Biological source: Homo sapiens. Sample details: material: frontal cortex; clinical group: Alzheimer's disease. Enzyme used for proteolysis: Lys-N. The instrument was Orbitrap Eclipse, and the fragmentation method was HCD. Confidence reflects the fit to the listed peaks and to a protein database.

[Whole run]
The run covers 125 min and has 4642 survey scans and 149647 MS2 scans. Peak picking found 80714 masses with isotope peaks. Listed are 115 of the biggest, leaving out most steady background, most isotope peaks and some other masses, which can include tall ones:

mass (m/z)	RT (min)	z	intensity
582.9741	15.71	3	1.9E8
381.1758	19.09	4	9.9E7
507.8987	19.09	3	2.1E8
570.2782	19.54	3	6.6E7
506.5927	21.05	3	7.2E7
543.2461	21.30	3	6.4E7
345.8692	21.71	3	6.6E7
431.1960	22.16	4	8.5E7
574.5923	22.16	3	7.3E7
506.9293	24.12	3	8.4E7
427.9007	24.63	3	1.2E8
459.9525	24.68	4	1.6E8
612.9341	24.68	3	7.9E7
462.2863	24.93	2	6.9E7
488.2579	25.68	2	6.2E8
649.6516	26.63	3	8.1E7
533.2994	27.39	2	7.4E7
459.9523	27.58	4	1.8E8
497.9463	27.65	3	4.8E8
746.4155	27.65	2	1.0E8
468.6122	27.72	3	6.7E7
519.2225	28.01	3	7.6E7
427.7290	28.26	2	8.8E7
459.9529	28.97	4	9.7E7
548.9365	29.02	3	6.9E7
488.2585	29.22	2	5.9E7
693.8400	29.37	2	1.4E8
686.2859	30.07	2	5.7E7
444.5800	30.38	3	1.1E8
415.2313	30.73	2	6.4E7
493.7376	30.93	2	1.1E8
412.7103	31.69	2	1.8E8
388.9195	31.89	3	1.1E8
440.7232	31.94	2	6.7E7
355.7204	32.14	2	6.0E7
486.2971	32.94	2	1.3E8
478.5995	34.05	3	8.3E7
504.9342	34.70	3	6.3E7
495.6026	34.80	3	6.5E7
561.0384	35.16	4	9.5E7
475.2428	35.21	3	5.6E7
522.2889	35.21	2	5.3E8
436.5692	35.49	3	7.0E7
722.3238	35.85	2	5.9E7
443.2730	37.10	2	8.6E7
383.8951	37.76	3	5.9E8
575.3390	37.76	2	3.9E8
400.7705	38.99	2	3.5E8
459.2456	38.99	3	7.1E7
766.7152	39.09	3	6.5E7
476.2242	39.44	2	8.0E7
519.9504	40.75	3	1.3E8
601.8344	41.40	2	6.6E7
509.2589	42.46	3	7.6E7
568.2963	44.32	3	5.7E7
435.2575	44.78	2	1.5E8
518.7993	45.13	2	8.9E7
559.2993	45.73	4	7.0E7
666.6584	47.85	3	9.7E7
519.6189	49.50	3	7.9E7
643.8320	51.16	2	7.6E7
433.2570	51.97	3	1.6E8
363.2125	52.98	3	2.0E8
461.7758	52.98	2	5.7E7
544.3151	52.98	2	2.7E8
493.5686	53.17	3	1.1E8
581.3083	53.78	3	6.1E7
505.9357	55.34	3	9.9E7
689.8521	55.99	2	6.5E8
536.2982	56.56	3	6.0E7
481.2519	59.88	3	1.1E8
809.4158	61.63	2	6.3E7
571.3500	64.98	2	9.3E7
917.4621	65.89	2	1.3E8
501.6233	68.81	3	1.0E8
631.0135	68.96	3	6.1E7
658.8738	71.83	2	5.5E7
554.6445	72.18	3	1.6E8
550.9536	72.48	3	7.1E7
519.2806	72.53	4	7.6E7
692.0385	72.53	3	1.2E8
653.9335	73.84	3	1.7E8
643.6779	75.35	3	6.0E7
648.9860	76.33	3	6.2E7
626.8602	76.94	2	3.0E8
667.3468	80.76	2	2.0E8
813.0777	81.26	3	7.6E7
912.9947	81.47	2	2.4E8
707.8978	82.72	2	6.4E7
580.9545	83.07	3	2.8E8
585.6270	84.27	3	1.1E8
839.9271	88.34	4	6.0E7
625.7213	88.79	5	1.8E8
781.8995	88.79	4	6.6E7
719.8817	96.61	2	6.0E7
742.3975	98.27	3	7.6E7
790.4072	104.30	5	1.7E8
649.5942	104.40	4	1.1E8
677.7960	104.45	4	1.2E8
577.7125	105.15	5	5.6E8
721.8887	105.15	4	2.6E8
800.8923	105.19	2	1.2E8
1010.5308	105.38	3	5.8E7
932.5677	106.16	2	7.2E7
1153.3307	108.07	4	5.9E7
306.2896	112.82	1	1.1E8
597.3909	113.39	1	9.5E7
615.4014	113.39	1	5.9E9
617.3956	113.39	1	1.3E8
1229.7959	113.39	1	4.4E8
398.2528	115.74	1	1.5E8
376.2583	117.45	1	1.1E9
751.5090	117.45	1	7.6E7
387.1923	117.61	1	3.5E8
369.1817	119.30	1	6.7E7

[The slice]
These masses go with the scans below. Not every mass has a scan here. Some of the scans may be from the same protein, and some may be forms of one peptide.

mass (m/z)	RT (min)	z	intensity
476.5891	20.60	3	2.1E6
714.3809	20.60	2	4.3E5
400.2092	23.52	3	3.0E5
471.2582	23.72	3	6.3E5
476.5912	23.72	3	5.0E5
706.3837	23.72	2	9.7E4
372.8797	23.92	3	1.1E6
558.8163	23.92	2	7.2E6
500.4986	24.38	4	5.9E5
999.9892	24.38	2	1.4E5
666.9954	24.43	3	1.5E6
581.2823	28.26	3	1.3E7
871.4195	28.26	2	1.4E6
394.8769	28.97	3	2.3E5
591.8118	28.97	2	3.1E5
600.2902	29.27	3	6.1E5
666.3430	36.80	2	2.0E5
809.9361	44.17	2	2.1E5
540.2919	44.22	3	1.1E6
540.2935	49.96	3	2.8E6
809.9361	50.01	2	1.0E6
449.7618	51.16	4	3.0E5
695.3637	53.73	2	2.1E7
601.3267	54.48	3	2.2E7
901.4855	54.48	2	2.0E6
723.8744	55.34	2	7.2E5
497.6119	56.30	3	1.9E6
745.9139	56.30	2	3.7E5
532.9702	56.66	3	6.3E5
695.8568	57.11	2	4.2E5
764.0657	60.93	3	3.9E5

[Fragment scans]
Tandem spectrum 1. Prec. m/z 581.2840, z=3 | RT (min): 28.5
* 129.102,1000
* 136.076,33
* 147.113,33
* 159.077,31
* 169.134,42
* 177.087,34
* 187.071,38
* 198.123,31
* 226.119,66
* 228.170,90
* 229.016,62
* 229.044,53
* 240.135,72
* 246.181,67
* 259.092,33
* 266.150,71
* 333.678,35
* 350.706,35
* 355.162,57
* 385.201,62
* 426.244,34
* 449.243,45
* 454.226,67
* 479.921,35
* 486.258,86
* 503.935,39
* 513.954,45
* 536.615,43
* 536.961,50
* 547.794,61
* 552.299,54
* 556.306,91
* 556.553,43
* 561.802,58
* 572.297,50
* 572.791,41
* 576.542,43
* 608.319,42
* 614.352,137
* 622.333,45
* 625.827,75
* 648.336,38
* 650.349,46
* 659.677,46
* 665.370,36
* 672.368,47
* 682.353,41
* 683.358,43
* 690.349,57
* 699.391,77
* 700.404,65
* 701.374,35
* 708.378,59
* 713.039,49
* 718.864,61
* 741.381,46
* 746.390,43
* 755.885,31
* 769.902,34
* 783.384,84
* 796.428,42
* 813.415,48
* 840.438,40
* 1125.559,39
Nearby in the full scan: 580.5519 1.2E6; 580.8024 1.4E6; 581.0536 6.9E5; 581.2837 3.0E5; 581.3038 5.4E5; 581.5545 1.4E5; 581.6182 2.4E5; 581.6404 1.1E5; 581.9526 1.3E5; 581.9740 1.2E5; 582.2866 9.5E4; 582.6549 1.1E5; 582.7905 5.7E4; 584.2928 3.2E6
Candidate: KEDLRPSAPQQEGEAS
Probability: 0.90
Other candidates: -
Protein: Gamma-synuclein (SNCG, O76070)
Annotated peaks:
ion	m/z
b4	486.258
b14++	783.384
b11++	625.827
b2-H2O	240.135
b13++	718.864
b10++	561.802
b3-H2O	355.162
b12++	690.349
b8++	449.243
y2	177.087
y2-H2O	159.077

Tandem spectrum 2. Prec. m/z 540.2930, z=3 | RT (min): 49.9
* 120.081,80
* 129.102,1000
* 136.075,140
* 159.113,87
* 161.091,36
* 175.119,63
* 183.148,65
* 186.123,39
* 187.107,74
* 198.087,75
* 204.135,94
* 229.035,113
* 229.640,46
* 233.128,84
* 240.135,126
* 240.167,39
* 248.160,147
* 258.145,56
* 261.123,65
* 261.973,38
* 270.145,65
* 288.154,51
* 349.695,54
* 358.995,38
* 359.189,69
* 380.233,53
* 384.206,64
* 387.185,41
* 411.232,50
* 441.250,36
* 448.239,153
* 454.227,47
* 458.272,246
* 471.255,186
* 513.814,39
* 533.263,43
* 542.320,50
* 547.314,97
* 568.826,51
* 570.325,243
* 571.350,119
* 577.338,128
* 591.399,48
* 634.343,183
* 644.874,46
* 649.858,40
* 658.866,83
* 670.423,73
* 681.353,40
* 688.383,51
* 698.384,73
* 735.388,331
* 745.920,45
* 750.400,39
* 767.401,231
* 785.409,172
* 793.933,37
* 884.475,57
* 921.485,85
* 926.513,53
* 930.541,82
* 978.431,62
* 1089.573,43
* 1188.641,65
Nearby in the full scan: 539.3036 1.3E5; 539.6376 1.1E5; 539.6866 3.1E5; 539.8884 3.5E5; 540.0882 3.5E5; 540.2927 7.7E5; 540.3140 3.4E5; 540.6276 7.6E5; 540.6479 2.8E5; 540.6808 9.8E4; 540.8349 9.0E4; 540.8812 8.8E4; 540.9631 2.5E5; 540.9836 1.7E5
Candidate: KENVVQSVTSVAEKT
Probability: 0.99
Other candidates: -
Protein: Gamma-synuclein (SNCG, O76070)
Annotated peaks:
ion	m/z
y7	735.388
b5	570.325
b7-H2O	767.401
b4	471.255
y6	634.343
b7	785.409
y4	448.239
y2	248.160
b2-H2O	240.135
y5	547.314
y9	921.485
b6	698.384
y3-H2O	359.189
int(SVT-H2O)	270.145
b7-H2O++	384.206
b8	884.475
b2	258.145
b6++	349.695
int(SVT)	288.154
b4-NH3	454.227
int(SVAE)	387.185
b6-NH3	681.353
b14++	750.400

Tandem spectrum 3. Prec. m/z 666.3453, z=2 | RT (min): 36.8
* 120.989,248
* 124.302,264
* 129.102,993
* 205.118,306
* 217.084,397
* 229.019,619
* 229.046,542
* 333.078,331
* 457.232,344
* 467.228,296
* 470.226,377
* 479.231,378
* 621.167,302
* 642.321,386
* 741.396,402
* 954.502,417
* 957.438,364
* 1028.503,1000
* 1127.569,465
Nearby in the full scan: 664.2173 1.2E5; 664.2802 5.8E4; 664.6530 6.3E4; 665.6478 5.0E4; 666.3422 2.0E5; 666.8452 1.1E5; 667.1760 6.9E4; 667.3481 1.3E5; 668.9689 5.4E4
Candidate: KEQANAVSEAVVS
Probability: 0.99
Other candidates: -
Protein: Gamma-synuclein (SNCG, O76070)
Annotated peaks:
ion	m/z
b10	1028.503
b11	1127.569
b7	741.396
int(SE)	217.084
b6	642.321
b9++	479.231
b9-H2O++	470.226
y2	205.118

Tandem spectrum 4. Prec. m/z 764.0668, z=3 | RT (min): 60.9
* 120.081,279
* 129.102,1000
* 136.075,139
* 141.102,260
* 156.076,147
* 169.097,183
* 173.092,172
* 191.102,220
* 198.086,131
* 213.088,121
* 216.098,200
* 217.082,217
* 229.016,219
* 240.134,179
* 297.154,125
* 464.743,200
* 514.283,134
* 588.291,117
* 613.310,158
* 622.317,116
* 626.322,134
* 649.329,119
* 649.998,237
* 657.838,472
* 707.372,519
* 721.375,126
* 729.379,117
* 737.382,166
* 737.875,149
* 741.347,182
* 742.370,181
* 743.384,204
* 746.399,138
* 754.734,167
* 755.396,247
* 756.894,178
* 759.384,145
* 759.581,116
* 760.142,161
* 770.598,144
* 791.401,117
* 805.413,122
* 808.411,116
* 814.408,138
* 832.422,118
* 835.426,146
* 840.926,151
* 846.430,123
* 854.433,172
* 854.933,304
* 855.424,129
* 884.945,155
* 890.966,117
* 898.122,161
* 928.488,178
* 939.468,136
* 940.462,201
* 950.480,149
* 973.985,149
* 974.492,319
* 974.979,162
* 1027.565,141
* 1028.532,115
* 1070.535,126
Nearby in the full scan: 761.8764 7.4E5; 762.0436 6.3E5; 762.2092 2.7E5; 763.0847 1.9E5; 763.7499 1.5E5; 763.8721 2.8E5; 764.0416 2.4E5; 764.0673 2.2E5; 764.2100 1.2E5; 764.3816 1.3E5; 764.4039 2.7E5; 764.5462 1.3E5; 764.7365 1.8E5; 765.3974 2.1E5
Candidate: KTK[Carbamidomethyl]EQANAVSEAVVSSVNTVAT
Probability: 0.15
Other candidates: KTKE[Carbamidomethyl]QANAVSEAVVSSVNTVAT (confidence 0.15); [Carbamidomethyl]-KTKEQANAVSEAVVSSVNTVAT (confidence 0.05); anything else (confidence 0.65)
Protein: Gamma-synuclein (SNCG, O76070), if the peptide is right
Annotated peaks, taking the likeliest candidate:
ion	m/z
b13++	707.372
b12++	657.838
y2	191.102
b8++	464.743
b8	928.488
b14++	756.894
y2-H2O	173.092
b11-H2O++	613.310
b17-NH3++	884.945
b18++	950.480
b16-NH3++	835.426
b9	1027.565
b9++	514.283
y21+++	721.375
b12-NH3++	649.329
b15-H2O++	791.401
b11++	622.317

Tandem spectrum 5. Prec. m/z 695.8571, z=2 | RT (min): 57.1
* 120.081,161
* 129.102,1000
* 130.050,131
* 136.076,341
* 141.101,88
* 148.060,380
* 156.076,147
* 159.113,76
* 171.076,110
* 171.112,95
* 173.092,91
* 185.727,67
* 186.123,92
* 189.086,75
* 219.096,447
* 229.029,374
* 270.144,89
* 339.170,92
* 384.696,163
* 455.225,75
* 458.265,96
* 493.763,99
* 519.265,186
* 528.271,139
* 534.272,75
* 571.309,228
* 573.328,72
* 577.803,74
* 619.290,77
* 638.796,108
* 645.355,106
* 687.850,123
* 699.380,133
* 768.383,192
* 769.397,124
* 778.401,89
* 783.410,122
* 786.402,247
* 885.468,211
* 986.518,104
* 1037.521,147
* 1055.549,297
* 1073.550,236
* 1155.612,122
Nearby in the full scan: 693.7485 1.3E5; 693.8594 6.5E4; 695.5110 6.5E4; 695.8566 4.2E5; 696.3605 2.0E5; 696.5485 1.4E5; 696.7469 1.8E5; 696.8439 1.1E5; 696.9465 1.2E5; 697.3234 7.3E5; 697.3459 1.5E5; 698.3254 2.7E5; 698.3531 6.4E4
Candidate: KEN[Deamidated]VVQSVTSVAE
Probability: 0.95
Other candidates: -
Protein: Gamma-synuclein (SNCG, O76070)
Annotated peaks:
ion	m/z
y2	219.096
y1	148.060
b10-H2O	1055.549
b7	786.402
b10	1073.550
b5	571.309
b8	885.468
b7-H2O	768.383
b7-H2O++	384.696
b10-H2O++	528.271
y1-H2O	130.050
int(TS-H2O)	171.076
b9	986.518
b9++	493.763
int(VA)	171.112
int(TS)	189.086
b11-H2O++	577.803

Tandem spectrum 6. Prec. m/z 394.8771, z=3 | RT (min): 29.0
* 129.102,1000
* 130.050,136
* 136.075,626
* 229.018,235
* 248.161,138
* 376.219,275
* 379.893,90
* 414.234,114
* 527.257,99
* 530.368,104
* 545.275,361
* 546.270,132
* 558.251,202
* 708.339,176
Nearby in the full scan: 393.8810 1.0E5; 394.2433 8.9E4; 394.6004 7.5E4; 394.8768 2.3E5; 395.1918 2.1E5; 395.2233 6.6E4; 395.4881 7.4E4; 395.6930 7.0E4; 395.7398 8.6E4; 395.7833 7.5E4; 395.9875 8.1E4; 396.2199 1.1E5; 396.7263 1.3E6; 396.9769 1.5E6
Candidate: KEGVMYVGAKT
Probability: 0.99
Other candidates: -
Protein: Gamma-synuclein (SNCG, O76070)
Annotated peaks:
ion	m/z
imm(Y)	136.075
b5	545.275
y4	376.219
b6	708.339
y2	248.161
b4	414.234

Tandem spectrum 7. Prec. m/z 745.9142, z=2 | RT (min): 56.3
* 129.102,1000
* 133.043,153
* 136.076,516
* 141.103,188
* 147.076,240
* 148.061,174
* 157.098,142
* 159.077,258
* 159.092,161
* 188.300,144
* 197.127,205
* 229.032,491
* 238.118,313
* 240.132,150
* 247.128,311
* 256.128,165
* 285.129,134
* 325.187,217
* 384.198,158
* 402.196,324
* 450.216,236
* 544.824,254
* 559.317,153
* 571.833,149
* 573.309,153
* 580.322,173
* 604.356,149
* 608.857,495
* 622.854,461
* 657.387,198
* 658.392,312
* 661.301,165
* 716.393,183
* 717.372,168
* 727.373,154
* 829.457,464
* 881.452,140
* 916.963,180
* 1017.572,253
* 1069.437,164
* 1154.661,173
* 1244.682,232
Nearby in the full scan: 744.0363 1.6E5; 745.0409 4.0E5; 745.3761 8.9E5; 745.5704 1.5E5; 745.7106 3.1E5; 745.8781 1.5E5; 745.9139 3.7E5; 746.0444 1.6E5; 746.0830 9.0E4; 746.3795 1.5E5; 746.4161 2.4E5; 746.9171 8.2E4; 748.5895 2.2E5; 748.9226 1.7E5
Candidate: KGFSIAKEGVVGAVE
Probability: 0.90
Other candidates: -
Protein: Gamma-synuclein (SNCG, O76070)
Annotated peaks:
ion	m/z
b13++	622.854
y2	247.128
b10	1017.572
b13	1244.682
y1	148.061
b6	604.356

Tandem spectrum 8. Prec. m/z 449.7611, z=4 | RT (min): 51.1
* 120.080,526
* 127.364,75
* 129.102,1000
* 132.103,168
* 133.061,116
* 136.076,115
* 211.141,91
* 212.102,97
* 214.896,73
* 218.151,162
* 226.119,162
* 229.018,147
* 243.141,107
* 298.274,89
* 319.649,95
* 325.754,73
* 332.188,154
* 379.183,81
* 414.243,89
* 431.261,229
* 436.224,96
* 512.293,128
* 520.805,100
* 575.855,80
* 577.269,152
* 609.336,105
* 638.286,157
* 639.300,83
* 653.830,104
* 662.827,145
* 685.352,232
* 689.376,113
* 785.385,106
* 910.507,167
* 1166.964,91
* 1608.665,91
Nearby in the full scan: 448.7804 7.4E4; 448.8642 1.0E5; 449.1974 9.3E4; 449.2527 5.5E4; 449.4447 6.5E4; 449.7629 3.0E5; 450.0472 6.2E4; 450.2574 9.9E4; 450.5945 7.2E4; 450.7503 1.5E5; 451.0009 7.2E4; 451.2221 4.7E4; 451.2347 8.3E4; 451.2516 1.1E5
Candidate: KNVKDPVEIQTLVNKA
Probability: 0.90
Other candidates: -
Protein: LYR motif-containing protein 4 (LYRM4, Q9HD34)
Annotated peaks:
ion	m/z
y4	431.261
b8	910.507
b2-NH3	226.119
y2	218.151
y3	332.188
b9++	512.293
b2	243.141
y4-NH3	414.243

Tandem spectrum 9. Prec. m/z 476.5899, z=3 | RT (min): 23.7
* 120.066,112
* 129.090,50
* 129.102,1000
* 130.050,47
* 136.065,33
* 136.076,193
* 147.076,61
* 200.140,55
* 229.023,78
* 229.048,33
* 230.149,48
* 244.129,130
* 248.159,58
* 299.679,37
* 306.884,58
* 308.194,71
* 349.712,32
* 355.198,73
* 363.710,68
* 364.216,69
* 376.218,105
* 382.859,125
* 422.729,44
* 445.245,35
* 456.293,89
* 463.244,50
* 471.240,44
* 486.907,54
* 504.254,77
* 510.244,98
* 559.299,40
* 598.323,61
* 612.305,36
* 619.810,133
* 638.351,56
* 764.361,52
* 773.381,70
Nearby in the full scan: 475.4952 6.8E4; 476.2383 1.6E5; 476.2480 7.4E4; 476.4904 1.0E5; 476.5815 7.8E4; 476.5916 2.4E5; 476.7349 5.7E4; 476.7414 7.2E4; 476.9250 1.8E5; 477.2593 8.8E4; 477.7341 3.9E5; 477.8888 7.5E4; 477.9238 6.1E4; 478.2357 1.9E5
Candidate: KTKEGVM[Oxidation]YVGAKT
Probability: 0.99
Other candidates: -
Protein: Gamma-synuclein (SNCG, O76070)
Annotated peaks:
ion	m/z
imm(Y)	136.076
y1	120.066
y4	376.218
b7-NH3	773.381
y2	248.159
y6	638.351
b2	230.149
y9++	471.240

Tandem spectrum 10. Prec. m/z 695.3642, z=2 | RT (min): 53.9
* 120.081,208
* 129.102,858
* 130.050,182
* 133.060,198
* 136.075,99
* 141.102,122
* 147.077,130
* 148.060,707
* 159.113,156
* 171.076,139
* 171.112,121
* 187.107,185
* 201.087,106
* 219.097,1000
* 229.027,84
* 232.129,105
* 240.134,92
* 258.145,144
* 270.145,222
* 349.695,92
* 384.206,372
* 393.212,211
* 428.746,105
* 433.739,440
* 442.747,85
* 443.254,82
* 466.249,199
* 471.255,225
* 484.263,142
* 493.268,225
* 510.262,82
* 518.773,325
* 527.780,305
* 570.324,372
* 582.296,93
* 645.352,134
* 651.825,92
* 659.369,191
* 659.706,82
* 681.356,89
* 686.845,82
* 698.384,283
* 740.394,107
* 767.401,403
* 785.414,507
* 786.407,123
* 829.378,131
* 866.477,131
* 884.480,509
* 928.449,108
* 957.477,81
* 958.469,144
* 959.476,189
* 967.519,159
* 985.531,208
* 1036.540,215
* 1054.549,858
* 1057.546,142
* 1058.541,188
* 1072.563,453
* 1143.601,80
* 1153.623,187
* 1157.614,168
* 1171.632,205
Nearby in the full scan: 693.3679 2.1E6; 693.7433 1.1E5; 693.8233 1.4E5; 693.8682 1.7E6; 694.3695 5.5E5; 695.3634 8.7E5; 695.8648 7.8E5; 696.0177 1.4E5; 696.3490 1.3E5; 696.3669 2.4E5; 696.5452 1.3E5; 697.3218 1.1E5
Compared with scan 5, this peptide measures about 0.99 Da lighter. The peaks in common include scan 5's y1 and y2. Shifted by that mass, divided by the ion's charge: that scan's b5 to 570.324, b7 to 785.414, b8 to 884.480, b9 to 985.531, b9++ to 493.268.
Candidate: KENVVQSVTSVAE
Probability: 0.99
Other candidates: -
Protein: Gamma-synuclein (SNCG, O76070)
Annotated peaks:
ion	m/z
y2	219.097
b10-H2O	1054.549
y1	148.060
b8	884.480
b7	785.414
b10	1072.563
b8-H2O++	433.739
b7-H2O	767.401
b7-H2O++	384.206
b5	570.324
b10-H2O++	527.780
b6	698.384
b9++	493.268
b4	471.255
b7++	393.212
b9	985.531
b11	1171.632
b11-H2O	1153.623
int(SV)	187.107
y1-H2O	130.050
b9-H2O	967.519
int(SV-CO)	159.113
b2	258.145
b9-H2O++	484.263
b8-H2O	866.477
int(VA)	171.112
y2-H2O	201.087
b2-H2O	240.134
b6++	349.695
b6-NH3	681.356
b8++	442.747
p-NH3++	686.845

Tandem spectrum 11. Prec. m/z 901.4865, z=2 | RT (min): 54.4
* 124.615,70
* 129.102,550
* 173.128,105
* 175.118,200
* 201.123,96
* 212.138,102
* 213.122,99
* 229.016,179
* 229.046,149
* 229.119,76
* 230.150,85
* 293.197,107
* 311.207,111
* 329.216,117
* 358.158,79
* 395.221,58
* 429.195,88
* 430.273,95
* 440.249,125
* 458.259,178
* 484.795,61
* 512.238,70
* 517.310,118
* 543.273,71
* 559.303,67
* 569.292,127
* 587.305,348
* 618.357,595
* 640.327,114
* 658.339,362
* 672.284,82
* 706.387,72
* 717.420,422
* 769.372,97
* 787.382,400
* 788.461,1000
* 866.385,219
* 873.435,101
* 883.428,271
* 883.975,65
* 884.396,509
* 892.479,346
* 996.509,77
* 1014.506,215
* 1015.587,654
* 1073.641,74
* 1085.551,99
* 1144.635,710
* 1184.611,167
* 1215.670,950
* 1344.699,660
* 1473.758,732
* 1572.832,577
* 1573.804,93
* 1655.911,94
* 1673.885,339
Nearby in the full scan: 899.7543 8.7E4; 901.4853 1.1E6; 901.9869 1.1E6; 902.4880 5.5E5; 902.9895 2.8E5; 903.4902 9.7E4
Candidate: KTVEEAENIAVTSGVVR
Probability: 0.99
Other candidates: -
Protein: Gamma-synuclein (SNCG, O76070)
Annotated peaks:
ion	m/z
y8	788.461
y12	1215.670
y14	1473.758
y11	1144.635
y13	1344.699
y10	1015.587
y6	618.357
y15	1572.832
b8-NH3	884.396
y7	717.420
b7	787.382
b6	658.339
b5	587.305
p-H2O++	892.479
y16	1673.885
b8-H2O	883.428
b9	1014.506
y1	175.118
b4	458.259
b11	1184.611
b5-H2O	569.292
b4-H2O	440.249
y5	517.310
b3	329.216
b6-H2O	640.327
b3-H2O	311.207
int(TV-CO)	173.128
b2-H2O	212.138
b2-NH3	213.122
b10	1085.551
b7-H2O	769.372
int(TV)	201.123
y4	430.273
int(VEEA)	429.195
b2	230.150
int(VEE)	358.158
b9-H2O	996.509
int(VE)	229.119
b10++	543.273

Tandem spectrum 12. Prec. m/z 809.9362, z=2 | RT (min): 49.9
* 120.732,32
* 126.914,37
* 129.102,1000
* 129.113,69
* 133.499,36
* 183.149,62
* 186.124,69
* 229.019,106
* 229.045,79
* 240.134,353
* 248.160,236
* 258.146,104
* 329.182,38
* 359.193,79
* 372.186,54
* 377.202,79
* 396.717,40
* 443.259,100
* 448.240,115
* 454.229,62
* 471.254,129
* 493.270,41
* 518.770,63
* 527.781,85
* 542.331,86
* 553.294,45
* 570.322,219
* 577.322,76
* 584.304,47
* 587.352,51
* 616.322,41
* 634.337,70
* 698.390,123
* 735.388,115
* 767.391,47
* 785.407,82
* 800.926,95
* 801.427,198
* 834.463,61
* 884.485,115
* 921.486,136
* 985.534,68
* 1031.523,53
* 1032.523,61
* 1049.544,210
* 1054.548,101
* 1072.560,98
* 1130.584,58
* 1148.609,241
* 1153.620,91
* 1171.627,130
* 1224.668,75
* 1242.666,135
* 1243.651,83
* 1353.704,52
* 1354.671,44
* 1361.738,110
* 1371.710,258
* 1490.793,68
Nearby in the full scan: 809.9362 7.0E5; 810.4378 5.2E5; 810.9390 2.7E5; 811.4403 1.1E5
Same neutral mass as scan 2, at another charge and at about the same time. Recurring here: scan 2's b6, b7, b8, y2, y4, y6, y7 and y9.
Candidate: KENVVQSVTSVAEKT
Probability: 0.99
Other candidates: -
Protein: Gamma-synuclein (SNCG, O76070)
Annotated peaks:
ion	m/z
b2-H2O	240.134
b13	1371.710
y11	1148.609
y2	248.160
b5	570.322
y10	1049.544
p-NH3++	801.427
y9	921.486
b12	1242.666
b11	1171.627
b4	471.254
b6	698.390
y7	735.388
y4	448.240
b8	884.485
y13	1361.738
b2	258.146
b10-H2O	1054.548
a4	443.259
b10	1072.560
p-H2O++	800.926
b11-H2O	1153.620
a5	542.331
b10-H2O++	527.781
b7	785.407
y3	377.202
y3-H2O	359.193
b11-H2O++	577.322
b12-H2O	1224.668
y6	634.337
b9	985.534
y14	1490.793
b4-NH3	454.229
y8	834.463
y10-NH3	1032.523
y11-H2O	1130.584
b3	372.186
y10-H2O	1031.523
b13-H2O	1353.704
b7-H2O	767.391
b5-NH3	553.294
b13-NH3	1354.671
y6-H2O	616.322
b9++	493.270
int(AEK)	329.182

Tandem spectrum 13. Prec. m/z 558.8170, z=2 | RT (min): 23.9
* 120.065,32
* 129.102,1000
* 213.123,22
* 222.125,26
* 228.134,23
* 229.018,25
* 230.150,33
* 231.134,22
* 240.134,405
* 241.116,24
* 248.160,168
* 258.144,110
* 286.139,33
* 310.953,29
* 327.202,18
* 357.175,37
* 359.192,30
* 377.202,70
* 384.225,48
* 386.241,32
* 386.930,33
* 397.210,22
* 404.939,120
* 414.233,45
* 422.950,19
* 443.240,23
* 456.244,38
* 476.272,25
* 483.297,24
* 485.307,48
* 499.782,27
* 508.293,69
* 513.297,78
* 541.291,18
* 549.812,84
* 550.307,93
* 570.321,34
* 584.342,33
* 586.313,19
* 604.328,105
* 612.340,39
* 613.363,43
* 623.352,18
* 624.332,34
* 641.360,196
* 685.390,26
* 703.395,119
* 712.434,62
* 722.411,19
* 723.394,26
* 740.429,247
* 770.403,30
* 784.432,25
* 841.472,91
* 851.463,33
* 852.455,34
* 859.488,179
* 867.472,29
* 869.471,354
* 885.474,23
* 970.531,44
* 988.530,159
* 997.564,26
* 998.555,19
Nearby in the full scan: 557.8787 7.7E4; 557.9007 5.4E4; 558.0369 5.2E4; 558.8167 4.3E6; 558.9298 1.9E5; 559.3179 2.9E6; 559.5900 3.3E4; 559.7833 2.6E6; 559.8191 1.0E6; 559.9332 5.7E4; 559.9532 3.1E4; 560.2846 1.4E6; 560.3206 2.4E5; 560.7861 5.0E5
Candidate: KEGVVGAVEKT
Probability: 0.99
Other candidates: -
Protein: Gamma-synuclein (SNCG, O76070)
Annotated peaks:
ion	m/z
b2-H2O	240.134
b9	869.471
b8	740.429
b7	641.360
y9	859.488
y2	248.160
y10	988.530
y7	703.395
b2	258.144
y6	604.328
p-NH3++	550.307
y9-H2O	841.472
p-H2O++	549.812
b5	513.297
y3	377.202
a8	712.434
a5	485.307
b4	414.233
a7	613.363
int(GAVE)	357.175
b7-NH3	624.332
b6	570.321
a2	230.150
int(EGV)	286.139
b9-H2O	851.463
y1	120.065
a4	386.241
y3-H2O	359.192
b10	997.564
y7-H2O	685.390
y4	476.272
b2-NH3	241.116
int(VGA)	228.134
b4-NH3	397.210
y2-NH3	231.134
b8-H2O	722.411
y6-H2O	586.313
int(VVGA)	327.202
b7-H2O	623.352

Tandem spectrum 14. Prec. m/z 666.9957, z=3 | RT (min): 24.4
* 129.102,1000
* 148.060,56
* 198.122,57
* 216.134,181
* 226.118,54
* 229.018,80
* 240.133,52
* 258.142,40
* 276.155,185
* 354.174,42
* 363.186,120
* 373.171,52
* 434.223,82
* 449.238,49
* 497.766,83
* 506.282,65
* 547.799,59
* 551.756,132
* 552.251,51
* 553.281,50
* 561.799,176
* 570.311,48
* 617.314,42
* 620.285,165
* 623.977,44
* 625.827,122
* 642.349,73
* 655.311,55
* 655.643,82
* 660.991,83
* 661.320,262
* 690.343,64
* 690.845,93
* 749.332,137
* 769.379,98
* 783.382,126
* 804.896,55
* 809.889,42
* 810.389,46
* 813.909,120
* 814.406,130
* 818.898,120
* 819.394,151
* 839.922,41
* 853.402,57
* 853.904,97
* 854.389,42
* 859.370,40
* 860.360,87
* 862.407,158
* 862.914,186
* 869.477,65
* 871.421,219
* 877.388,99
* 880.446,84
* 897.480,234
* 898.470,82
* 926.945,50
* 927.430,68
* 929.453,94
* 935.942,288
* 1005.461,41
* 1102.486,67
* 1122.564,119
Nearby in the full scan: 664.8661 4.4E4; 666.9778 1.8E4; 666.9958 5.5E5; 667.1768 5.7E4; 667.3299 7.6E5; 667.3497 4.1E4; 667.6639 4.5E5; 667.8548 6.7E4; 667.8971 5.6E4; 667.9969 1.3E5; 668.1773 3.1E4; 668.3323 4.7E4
Relative to scan 1, this peptide measures about 257.14 Da heavier. The peaks in common include that scan's b8++, b10++, b11++, b12++ and b14++. Moved by the same mass: scan 1's y2 to 434.223 (y4 here).
Candidate: KEDLRPSAPQQEGEASKE
Probability: 0.99
Other candidates: -
Protein: Gamma-synuclein (SNCG, O76070)
Annotated peaks:
ion	m/z
y17++	935.942
p-NH3+++	661.320
b8	897.480
y16++	871.421
y16-NH3++	862.914
y2	276.155
int(SK)	216.134
b10++	561.799
y6	620.285
b16++	862.407
b15++ isotope	819.394
y7	749.332
y10++	551.756
y15++ isotope	814.406
b14++	783.382
b11++	625.827
b15++	818.898
y3	363.186
y15++	813.909
y8	877.388
b16-NH3++	853.904
b12++ isotope	690.845
y8-NH3	860.360
b8-NH3	880.446
b9++	497.766
p-H2O+++	660.991
y4	434.223
b5	642.349
y17-NH3++	927.430
y10	1102.486
a8	869.477
b12++	690.343
b16-H2O++	853.402
int(PQ-CO)	198.122
y1	148.060
y15-H2O++	804.896
int(PQ)	226.118
b2-H2O	240.133
b3	373.171
y17-H2O++	926.945
b10-NH3++	553.281
b8++	449.238
b15-NH3++	810.389
b15-H2O++	809.889
b11-NH3++	617.314
int(PQQ)	354.174
y9	1005.461
y8-H2O	859.370
b2	258.142

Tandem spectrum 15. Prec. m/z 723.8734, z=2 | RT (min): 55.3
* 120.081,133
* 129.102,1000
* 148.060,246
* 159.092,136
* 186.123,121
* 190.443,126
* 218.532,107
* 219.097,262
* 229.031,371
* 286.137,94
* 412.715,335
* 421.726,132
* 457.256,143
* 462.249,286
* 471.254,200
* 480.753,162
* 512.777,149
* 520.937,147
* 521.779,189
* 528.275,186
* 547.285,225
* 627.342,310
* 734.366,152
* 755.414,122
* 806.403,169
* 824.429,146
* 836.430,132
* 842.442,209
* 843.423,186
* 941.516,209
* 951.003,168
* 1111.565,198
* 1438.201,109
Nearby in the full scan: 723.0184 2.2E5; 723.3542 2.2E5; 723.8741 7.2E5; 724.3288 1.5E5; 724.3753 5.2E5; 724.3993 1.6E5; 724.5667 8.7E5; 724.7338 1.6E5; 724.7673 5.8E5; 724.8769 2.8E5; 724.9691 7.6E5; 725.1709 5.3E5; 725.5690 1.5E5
Candidate: KE[Carbamidomethyl]NVVQSVTSVAE
Probability: 0.35
Other candidates: K[Carbamidomethyl]ENVVQSVTSVAE (confidence 0.20); [Carbamidomethyl]-KENVVQSVTSVAE (confidence 0.20); anything else (confidence 0.25)
Protein: Gamma-synuclein (SNCG, O76070), if the peptide is right
Annotated peaks, taking the likeliest candidate:
ion	m/z
b7-H2O++	412.715
b5	627.342
b8-H2O++	462.249
y2	219.097
y1	148.060
b7	842.442
b8	941.516
b8++	471.254
b10-H2O	1111.565
b9++	521.779
b4	528.275
b9-H2O++	512.777
b7-H2O	824.429
b7++	421.726
b6	755.414

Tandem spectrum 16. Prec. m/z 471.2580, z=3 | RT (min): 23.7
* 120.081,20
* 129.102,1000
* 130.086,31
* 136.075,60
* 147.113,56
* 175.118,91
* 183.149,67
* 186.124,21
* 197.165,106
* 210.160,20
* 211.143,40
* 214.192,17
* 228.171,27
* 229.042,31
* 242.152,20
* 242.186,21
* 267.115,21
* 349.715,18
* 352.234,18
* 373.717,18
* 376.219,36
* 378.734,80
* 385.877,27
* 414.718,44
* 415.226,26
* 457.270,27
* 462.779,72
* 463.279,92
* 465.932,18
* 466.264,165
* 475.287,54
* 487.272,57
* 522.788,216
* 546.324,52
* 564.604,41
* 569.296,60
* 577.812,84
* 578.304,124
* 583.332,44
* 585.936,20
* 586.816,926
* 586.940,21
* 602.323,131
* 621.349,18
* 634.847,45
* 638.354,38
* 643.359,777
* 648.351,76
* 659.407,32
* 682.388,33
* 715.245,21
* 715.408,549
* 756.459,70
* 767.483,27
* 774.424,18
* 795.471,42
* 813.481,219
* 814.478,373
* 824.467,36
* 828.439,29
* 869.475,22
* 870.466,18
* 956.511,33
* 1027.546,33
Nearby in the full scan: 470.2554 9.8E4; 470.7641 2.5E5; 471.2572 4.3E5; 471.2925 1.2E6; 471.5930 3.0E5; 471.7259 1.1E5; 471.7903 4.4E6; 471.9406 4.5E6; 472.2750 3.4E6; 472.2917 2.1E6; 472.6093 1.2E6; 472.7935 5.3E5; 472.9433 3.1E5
Candidate: KTKEGVMYVGAKT
Probability: 0.90
Other candidates: -
Protein: Gamma-synuclein (SNCG, O76070)
Annotated peaks:
ion	m/z
imm(Y)	136.075
y5	475.287
y6	638.354
y4	376.219
y5-H2O	457.270
b7	774.424

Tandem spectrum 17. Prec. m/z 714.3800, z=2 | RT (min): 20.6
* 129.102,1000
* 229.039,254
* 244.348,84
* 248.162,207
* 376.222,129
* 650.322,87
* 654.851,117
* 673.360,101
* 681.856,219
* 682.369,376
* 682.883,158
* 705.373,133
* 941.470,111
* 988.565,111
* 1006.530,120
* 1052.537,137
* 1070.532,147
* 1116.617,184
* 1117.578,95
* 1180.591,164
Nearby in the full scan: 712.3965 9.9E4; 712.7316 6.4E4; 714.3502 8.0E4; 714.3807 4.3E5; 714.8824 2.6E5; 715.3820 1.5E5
Candidate: KTKEGVM[Oxidation]YVGAKT
Probability: 0.99
Other candidates: -
Protein: Gamma-synuclein (SNCG, O76070)
Annotated peaks:
ion	m/z
y2	248.162
b11	1180.591
y10	1070.532
b9	1052.537
p-H2O++	705.373
y4	376.222
b12++	654.851
y9	941.470
y12++	650.322

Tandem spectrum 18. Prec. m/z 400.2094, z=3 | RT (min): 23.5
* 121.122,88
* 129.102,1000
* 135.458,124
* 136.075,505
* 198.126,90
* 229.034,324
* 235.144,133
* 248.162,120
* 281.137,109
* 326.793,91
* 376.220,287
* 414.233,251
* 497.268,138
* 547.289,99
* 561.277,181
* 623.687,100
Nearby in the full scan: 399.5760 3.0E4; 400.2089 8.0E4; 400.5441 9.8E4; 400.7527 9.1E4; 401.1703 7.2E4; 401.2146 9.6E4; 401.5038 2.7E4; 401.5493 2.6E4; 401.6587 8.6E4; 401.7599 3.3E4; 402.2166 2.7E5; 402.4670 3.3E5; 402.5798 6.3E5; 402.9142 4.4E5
Compared with scan 6, the neutral mass is about 16.00 Da heavier. Recurring here: that scan's b4, y2 and y4. Moved by the same mass: that scan's b5 to 561.277.
Candidate: KEGVM[Oxidation]YVGAKT
Probability: 0.90
Other candidates: -
Protein: Gamma-synuclein (SNCG, O76070)
Annotated peaks:
ion	m/z
imm(Y)	136.075
y4	376.220
b4	414.233
b5	561.277
y2	248.162
b5++	281.137

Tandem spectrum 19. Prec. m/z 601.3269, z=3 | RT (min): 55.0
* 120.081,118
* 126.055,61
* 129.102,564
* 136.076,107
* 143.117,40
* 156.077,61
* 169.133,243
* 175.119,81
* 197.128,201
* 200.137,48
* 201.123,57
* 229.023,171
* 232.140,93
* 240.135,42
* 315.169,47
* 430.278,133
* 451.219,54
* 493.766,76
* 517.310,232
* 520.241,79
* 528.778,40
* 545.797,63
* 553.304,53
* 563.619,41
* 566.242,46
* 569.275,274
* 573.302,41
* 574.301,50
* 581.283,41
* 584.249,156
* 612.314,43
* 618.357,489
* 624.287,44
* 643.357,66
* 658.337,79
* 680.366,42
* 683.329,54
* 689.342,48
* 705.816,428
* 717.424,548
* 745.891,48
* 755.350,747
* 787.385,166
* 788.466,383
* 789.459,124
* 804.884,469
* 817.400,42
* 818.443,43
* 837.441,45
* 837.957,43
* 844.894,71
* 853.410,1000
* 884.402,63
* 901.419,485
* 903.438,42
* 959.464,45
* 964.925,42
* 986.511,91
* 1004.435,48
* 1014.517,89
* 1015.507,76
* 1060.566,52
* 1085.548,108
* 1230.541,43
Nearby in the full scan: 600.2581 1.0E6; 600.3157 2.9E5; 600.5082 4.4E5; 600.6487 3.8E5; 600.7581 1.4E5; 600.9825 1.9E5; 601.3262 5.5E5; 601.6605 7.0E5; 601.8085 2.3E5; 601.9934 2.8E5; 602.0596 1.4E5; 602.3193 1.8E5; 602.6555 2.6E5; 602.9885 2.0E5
Same neutral mass as scan 11, in a different charge state. The peaks in common include that scan's b9, b10, y1, y4, y5, y6, y7 and y8.
Candidate: KTVEEAENIAVTSGVVR
Probability: 0.99
Other candidates: -
Protein: Gamma-synuclein (SNCG, O76070)
Annotated peaks:
ion	m/z
y7	717.424
y6	618.357
b8	901.419
y8	788.466
y5	517.310
b7	787.385
y4	430.278
b10	1085.548
a9	986.511
b9	1014.517
y1	175.119
b6	658.337
b8-NH3	884.402
b8++	451.219
y16++	837.441

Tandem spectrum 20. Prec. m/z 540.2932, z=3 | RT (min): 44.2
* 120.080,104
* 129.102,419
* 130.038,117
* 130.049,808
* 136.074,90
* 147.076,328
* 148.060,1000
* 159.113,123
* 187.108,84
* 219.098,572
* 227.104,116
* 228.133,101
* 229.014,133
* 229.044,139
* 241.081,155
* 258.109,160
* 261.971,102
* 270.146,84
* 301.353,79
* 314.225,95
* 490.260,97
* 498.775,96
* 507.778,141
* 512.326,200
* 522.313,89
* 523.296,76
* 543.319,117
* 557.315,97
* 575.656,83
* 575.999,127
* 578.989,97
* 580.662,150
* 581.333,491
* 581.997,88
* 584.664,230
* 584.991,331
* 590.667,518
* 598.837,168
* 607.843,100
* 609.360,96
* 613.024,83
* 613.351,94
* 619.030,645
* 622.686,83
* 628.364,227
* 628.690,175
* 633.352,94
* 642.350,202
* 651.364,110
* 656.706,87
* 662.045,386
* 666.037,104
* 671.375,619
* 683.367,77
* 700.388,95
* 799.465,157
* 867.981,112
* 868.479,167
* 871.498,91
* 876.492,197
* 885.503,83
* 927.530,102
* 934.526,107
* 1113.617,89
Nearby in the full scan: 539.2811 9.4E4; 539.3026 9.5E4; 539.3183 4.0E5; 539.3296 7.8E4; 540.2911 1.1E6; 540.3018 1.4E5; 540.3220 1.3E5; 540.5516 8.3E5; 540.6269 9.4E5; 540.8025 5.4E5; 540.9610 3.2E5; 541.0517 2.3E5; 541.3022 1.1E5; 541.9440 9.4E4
Relative to scan 10, this peptide measures about 229.14 Da heavier. The peaks in common include that scan's y1 and y2. Shifted by that mass, divided by the ion's charge: scan 10's b4 to 700.388 (b6 here), b5 to 799.465 (b7 here), b6 to 927.530 (b8 here), b7++ to 507.778 (b9++ here), b8 to 1113.617 (b10 here).
Candidate: KTKENVVQSVTSVAE
Probability: 0.99
Other candidates: -
Protein: Gamma-synuclein (SNCG, O76070)
Annotated peaks:
ion	m/z
y1	148.060
y1-H2O	130.049
y2	219.098
b12-H2O++	642.350
b11-H2O++	598.837
b7	799.465
b9++	507.778
b12++	651.364
b8	927.530
b11++	607.843
b10++	557.315
b9-H2O++	498.775
b6	700.388
b10	1113.617
b6-NH3	683.367

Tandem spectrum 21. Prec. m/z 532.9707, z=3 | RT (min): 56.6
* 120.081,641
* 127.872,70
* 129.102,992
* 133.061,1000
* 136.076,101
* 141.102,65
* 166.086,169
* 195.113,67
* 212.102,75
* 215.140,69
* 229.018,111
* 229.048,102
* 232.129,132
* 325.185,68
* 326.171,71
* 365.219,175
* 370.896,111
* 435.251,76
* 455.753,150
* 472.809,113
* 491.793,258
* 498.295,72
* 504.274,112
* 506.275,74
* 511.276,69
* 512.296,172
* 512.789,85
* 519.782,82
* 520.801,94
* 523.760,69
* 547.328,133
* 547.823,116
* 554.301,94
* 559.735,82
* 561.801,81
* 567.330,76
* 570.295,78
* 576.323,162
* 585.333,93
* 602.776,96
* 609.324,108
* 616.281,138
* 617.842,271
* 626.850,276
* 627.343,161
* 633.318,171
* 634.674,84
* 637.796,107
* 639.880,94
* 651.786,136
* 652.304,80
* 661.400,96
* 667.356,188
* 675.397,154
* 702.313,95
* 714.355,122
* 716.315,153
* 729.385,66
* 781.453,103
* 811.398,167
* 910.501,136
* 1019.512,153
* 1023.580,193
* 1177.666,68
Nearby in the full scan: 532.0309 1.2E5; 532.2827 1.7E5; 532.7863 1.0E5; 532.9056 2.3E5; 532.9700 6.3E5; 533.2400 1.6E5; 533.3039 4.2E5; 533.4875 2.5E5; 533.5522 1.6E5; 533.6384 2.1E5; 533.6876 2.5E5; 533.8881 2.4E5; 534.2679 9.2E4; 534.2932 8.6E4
Against scan 8, this peptide measures about 199.13 Da lighter. Shared peaks include that scan's b8 and b9++. Shifted by that mass: scan 8's y3 to 133.061 (y1 here), y4 to 232.129 (y2 here).
Candidate: KNVKDPVEIQTLVN
Probability: 0.99
Other candidates: -
Protein: LYR motif-containing protein 4 (LYRM4, Q9HD34)
Annotated peaks:
ion	m/z
y1	133.061
b11++	626.850
b11-H2O++	617.842
b9	1023.580
b9++	512.296
b10++	576.323
b8++	455.753
b8	910.501
y2	232.129
b7	781.453
b5	585.333
b5-H2O	567.330
int(PVE)	326.171
b3-NH3	325.185

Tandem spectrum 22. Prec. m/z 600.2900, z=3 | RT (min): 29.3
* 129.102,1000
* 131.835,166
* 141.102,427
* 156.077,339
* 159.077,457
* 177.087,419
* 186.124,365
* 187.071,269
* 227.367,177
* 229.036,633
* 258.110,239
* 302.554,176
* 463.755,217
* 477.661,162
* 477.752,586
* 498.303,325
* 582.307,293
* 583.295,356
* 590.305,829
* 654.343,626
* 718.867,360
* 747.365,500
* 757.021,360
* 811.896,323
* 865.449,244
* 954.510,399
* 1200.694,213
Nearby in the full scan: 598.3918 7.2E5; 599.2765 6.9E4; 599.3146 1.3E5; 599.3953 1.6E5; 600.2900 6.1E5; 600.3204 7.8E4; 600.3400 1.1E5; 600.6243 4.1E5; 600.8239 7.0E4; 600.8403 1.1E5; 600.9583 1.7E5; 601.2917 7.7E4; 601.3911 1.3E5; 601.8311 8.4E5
Candidate: K[Carbamidomethyl]EDLRPSAPQQEGEAS
Probability: 0.10
Other candidates: KED[Carbamidomethyl]LRPSAPQQEGEAS (confidence 0.10); KE[Carbamidomethyl]DLRPSAPQQEGEAS (confidence 0.10); [Carbamidomethyl]-KEDLRPSAPQQEGEAS (confidence 0.05); anything else (confidence 0.65)
Protein: Gamma-synuclein (SNCG, O76070), if the peptide is right
Annotated peaks, taking the likeliest candidate:
ion	m/z
b10++	590.305
b11++	654.343
b8++	477.752
b13++	747.365
y2-H2O	159.077
y2	177.087
b8	954.510
b12++	718.867
b14++	811.896
int(EG)	187.071
b7-H2O	865.449
int(QE)	258.110

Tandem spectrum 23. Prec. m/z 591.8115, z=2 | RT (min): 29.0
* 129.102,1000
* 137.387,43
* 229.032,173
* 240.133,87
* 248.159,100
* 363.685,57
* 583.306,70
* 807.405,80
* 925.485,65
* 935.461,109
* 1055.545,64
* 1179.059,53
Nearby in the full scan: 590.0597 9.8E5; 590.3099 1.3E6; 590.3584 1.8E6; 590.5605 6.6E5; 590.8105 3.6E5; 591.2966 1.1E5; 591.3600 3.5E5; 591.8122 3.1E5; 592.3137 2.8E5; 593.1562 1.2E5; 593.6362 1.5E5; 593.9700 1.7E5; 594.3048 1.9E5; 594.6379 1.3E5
Relative to scan 17, the neutral mass is about 245.14 Da lighter. Recurring here: that scan's y2. Moved by the same mass: that scan's b9 to 807.405 (b7 here), b11 to 935.461 (b9 here).
Candidate: KEGVMYVGAKT
Probability: 0.90
Other candidates: -
Protein: Gamma-synuclein (SNCG, O76070)
Annotated peaks:
ion	m/z
b9	935.461
y2	248.159
b2-H2O	240.133
b7	807.405
p-NH3++	583.306
y9	925.485

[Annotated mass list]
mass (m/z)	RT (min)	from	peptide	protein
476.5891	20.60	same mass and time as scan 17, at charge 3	KTKEGVM[Oxidation]YVGAKT	SNCG
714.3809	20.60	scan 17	KTKEGVM[Oxidation]YVGAKT	SNCG
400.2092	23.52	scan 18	KEGVM[Oxidation]YVGAKT	SNCG
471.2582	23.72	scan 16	KTKEGVMYVGAKT	SNCG
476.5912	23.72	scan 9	KTKEGVM[Oxidation]YVGAKT	SNCG
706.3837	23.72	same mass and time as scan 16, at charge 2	KTKEGVMYVGAKT	SNCG
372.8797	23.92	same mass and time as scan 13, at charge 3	KEGVVGAVEKT	SNCG
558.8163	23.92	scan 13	KEGVVGAVEKT	SNCG
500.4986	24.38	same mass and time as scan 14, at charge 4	KEDLRPSAPQQEGEASKE	SNCG
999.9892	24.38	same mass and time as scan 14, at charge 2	KEDLRPSAPQQEGEASKE	SNCG
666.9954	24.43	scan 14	KEDLRPSAPQQEGEASKE	SNCG
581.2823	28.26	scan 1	KEDLRPSAPQQEGEAS	SNCG
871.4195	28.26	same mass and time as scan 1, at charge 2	KEDLRPSAPQQEGEAS	SNCG
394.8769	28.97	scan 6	KEGVMYVGAKT	SNCG
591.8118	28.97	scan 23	KEGVMYVGAKT	SNCG
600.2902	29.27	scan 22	K[Carbamidomethyl]EDLRPSAPQQEGEAS (only a guess)	SNCG, if the peptide is right
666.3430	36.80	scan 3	KEQANAVSEAVVS	SNCG
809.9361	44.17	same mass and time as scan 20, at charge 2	KTKENVVQSVTSVAE	SNCG
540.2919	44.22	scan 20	KTKENVVQSVTSVAE	SNCG
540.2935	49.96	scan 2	KENVVQSVTSVAEKT	SNCG
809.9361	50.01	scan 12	KENVVQSVTSVAEKT	SNCG
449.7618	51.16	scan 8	KNVKDPVEIQTLVNKA	LYRM4
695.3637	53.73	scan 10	KENVVQSVTSVAE	SNCG
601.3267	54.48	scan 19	KTVEEAENIAVTSGVVR	SNCG
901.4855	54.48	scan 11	KTVEEAENIAVTSGVVR	SNCG
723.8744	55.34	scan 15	KE[Carbamidomethyl]NVVQSVTSVAE (only a guess)	SNCG, if the peptide is right
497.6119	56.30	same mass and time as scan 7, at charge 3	KGFSIAKEGVVGAVE	SNCG
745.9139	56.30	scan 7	KGFSIAKEGVVGAVE	SNCG
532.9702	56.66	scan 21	KNVKDPVEIQTLVN	LYRM4
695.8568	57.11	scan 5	KEN[Deamidated]VVQSVTSVAE	SNCG
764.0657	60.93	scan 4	KTK[Carbamidomethyl]EQANAVSEAVVSSVNTVAT (only a guess)	SNCG, if the peptide is right

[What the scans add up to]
- Scans 1, 2, 3, 5, 6, 7, 9, 10, 11, 12, 13, 14, 16, 17, 18, 19, 20 and 23: 11 peptides of Gamma-synuclein (SNCG, O76070). These scans cover residues 6-22, 32-72 and 80-114 of its 127 residues. Scans 4, 15 and 22 may belong here too.
- Scans 8 and 21: 2 peptides of LYR motif-containing protein 4 (LYRM4, Q9HD34). These scans cover residues 44-59 of its 91 residues.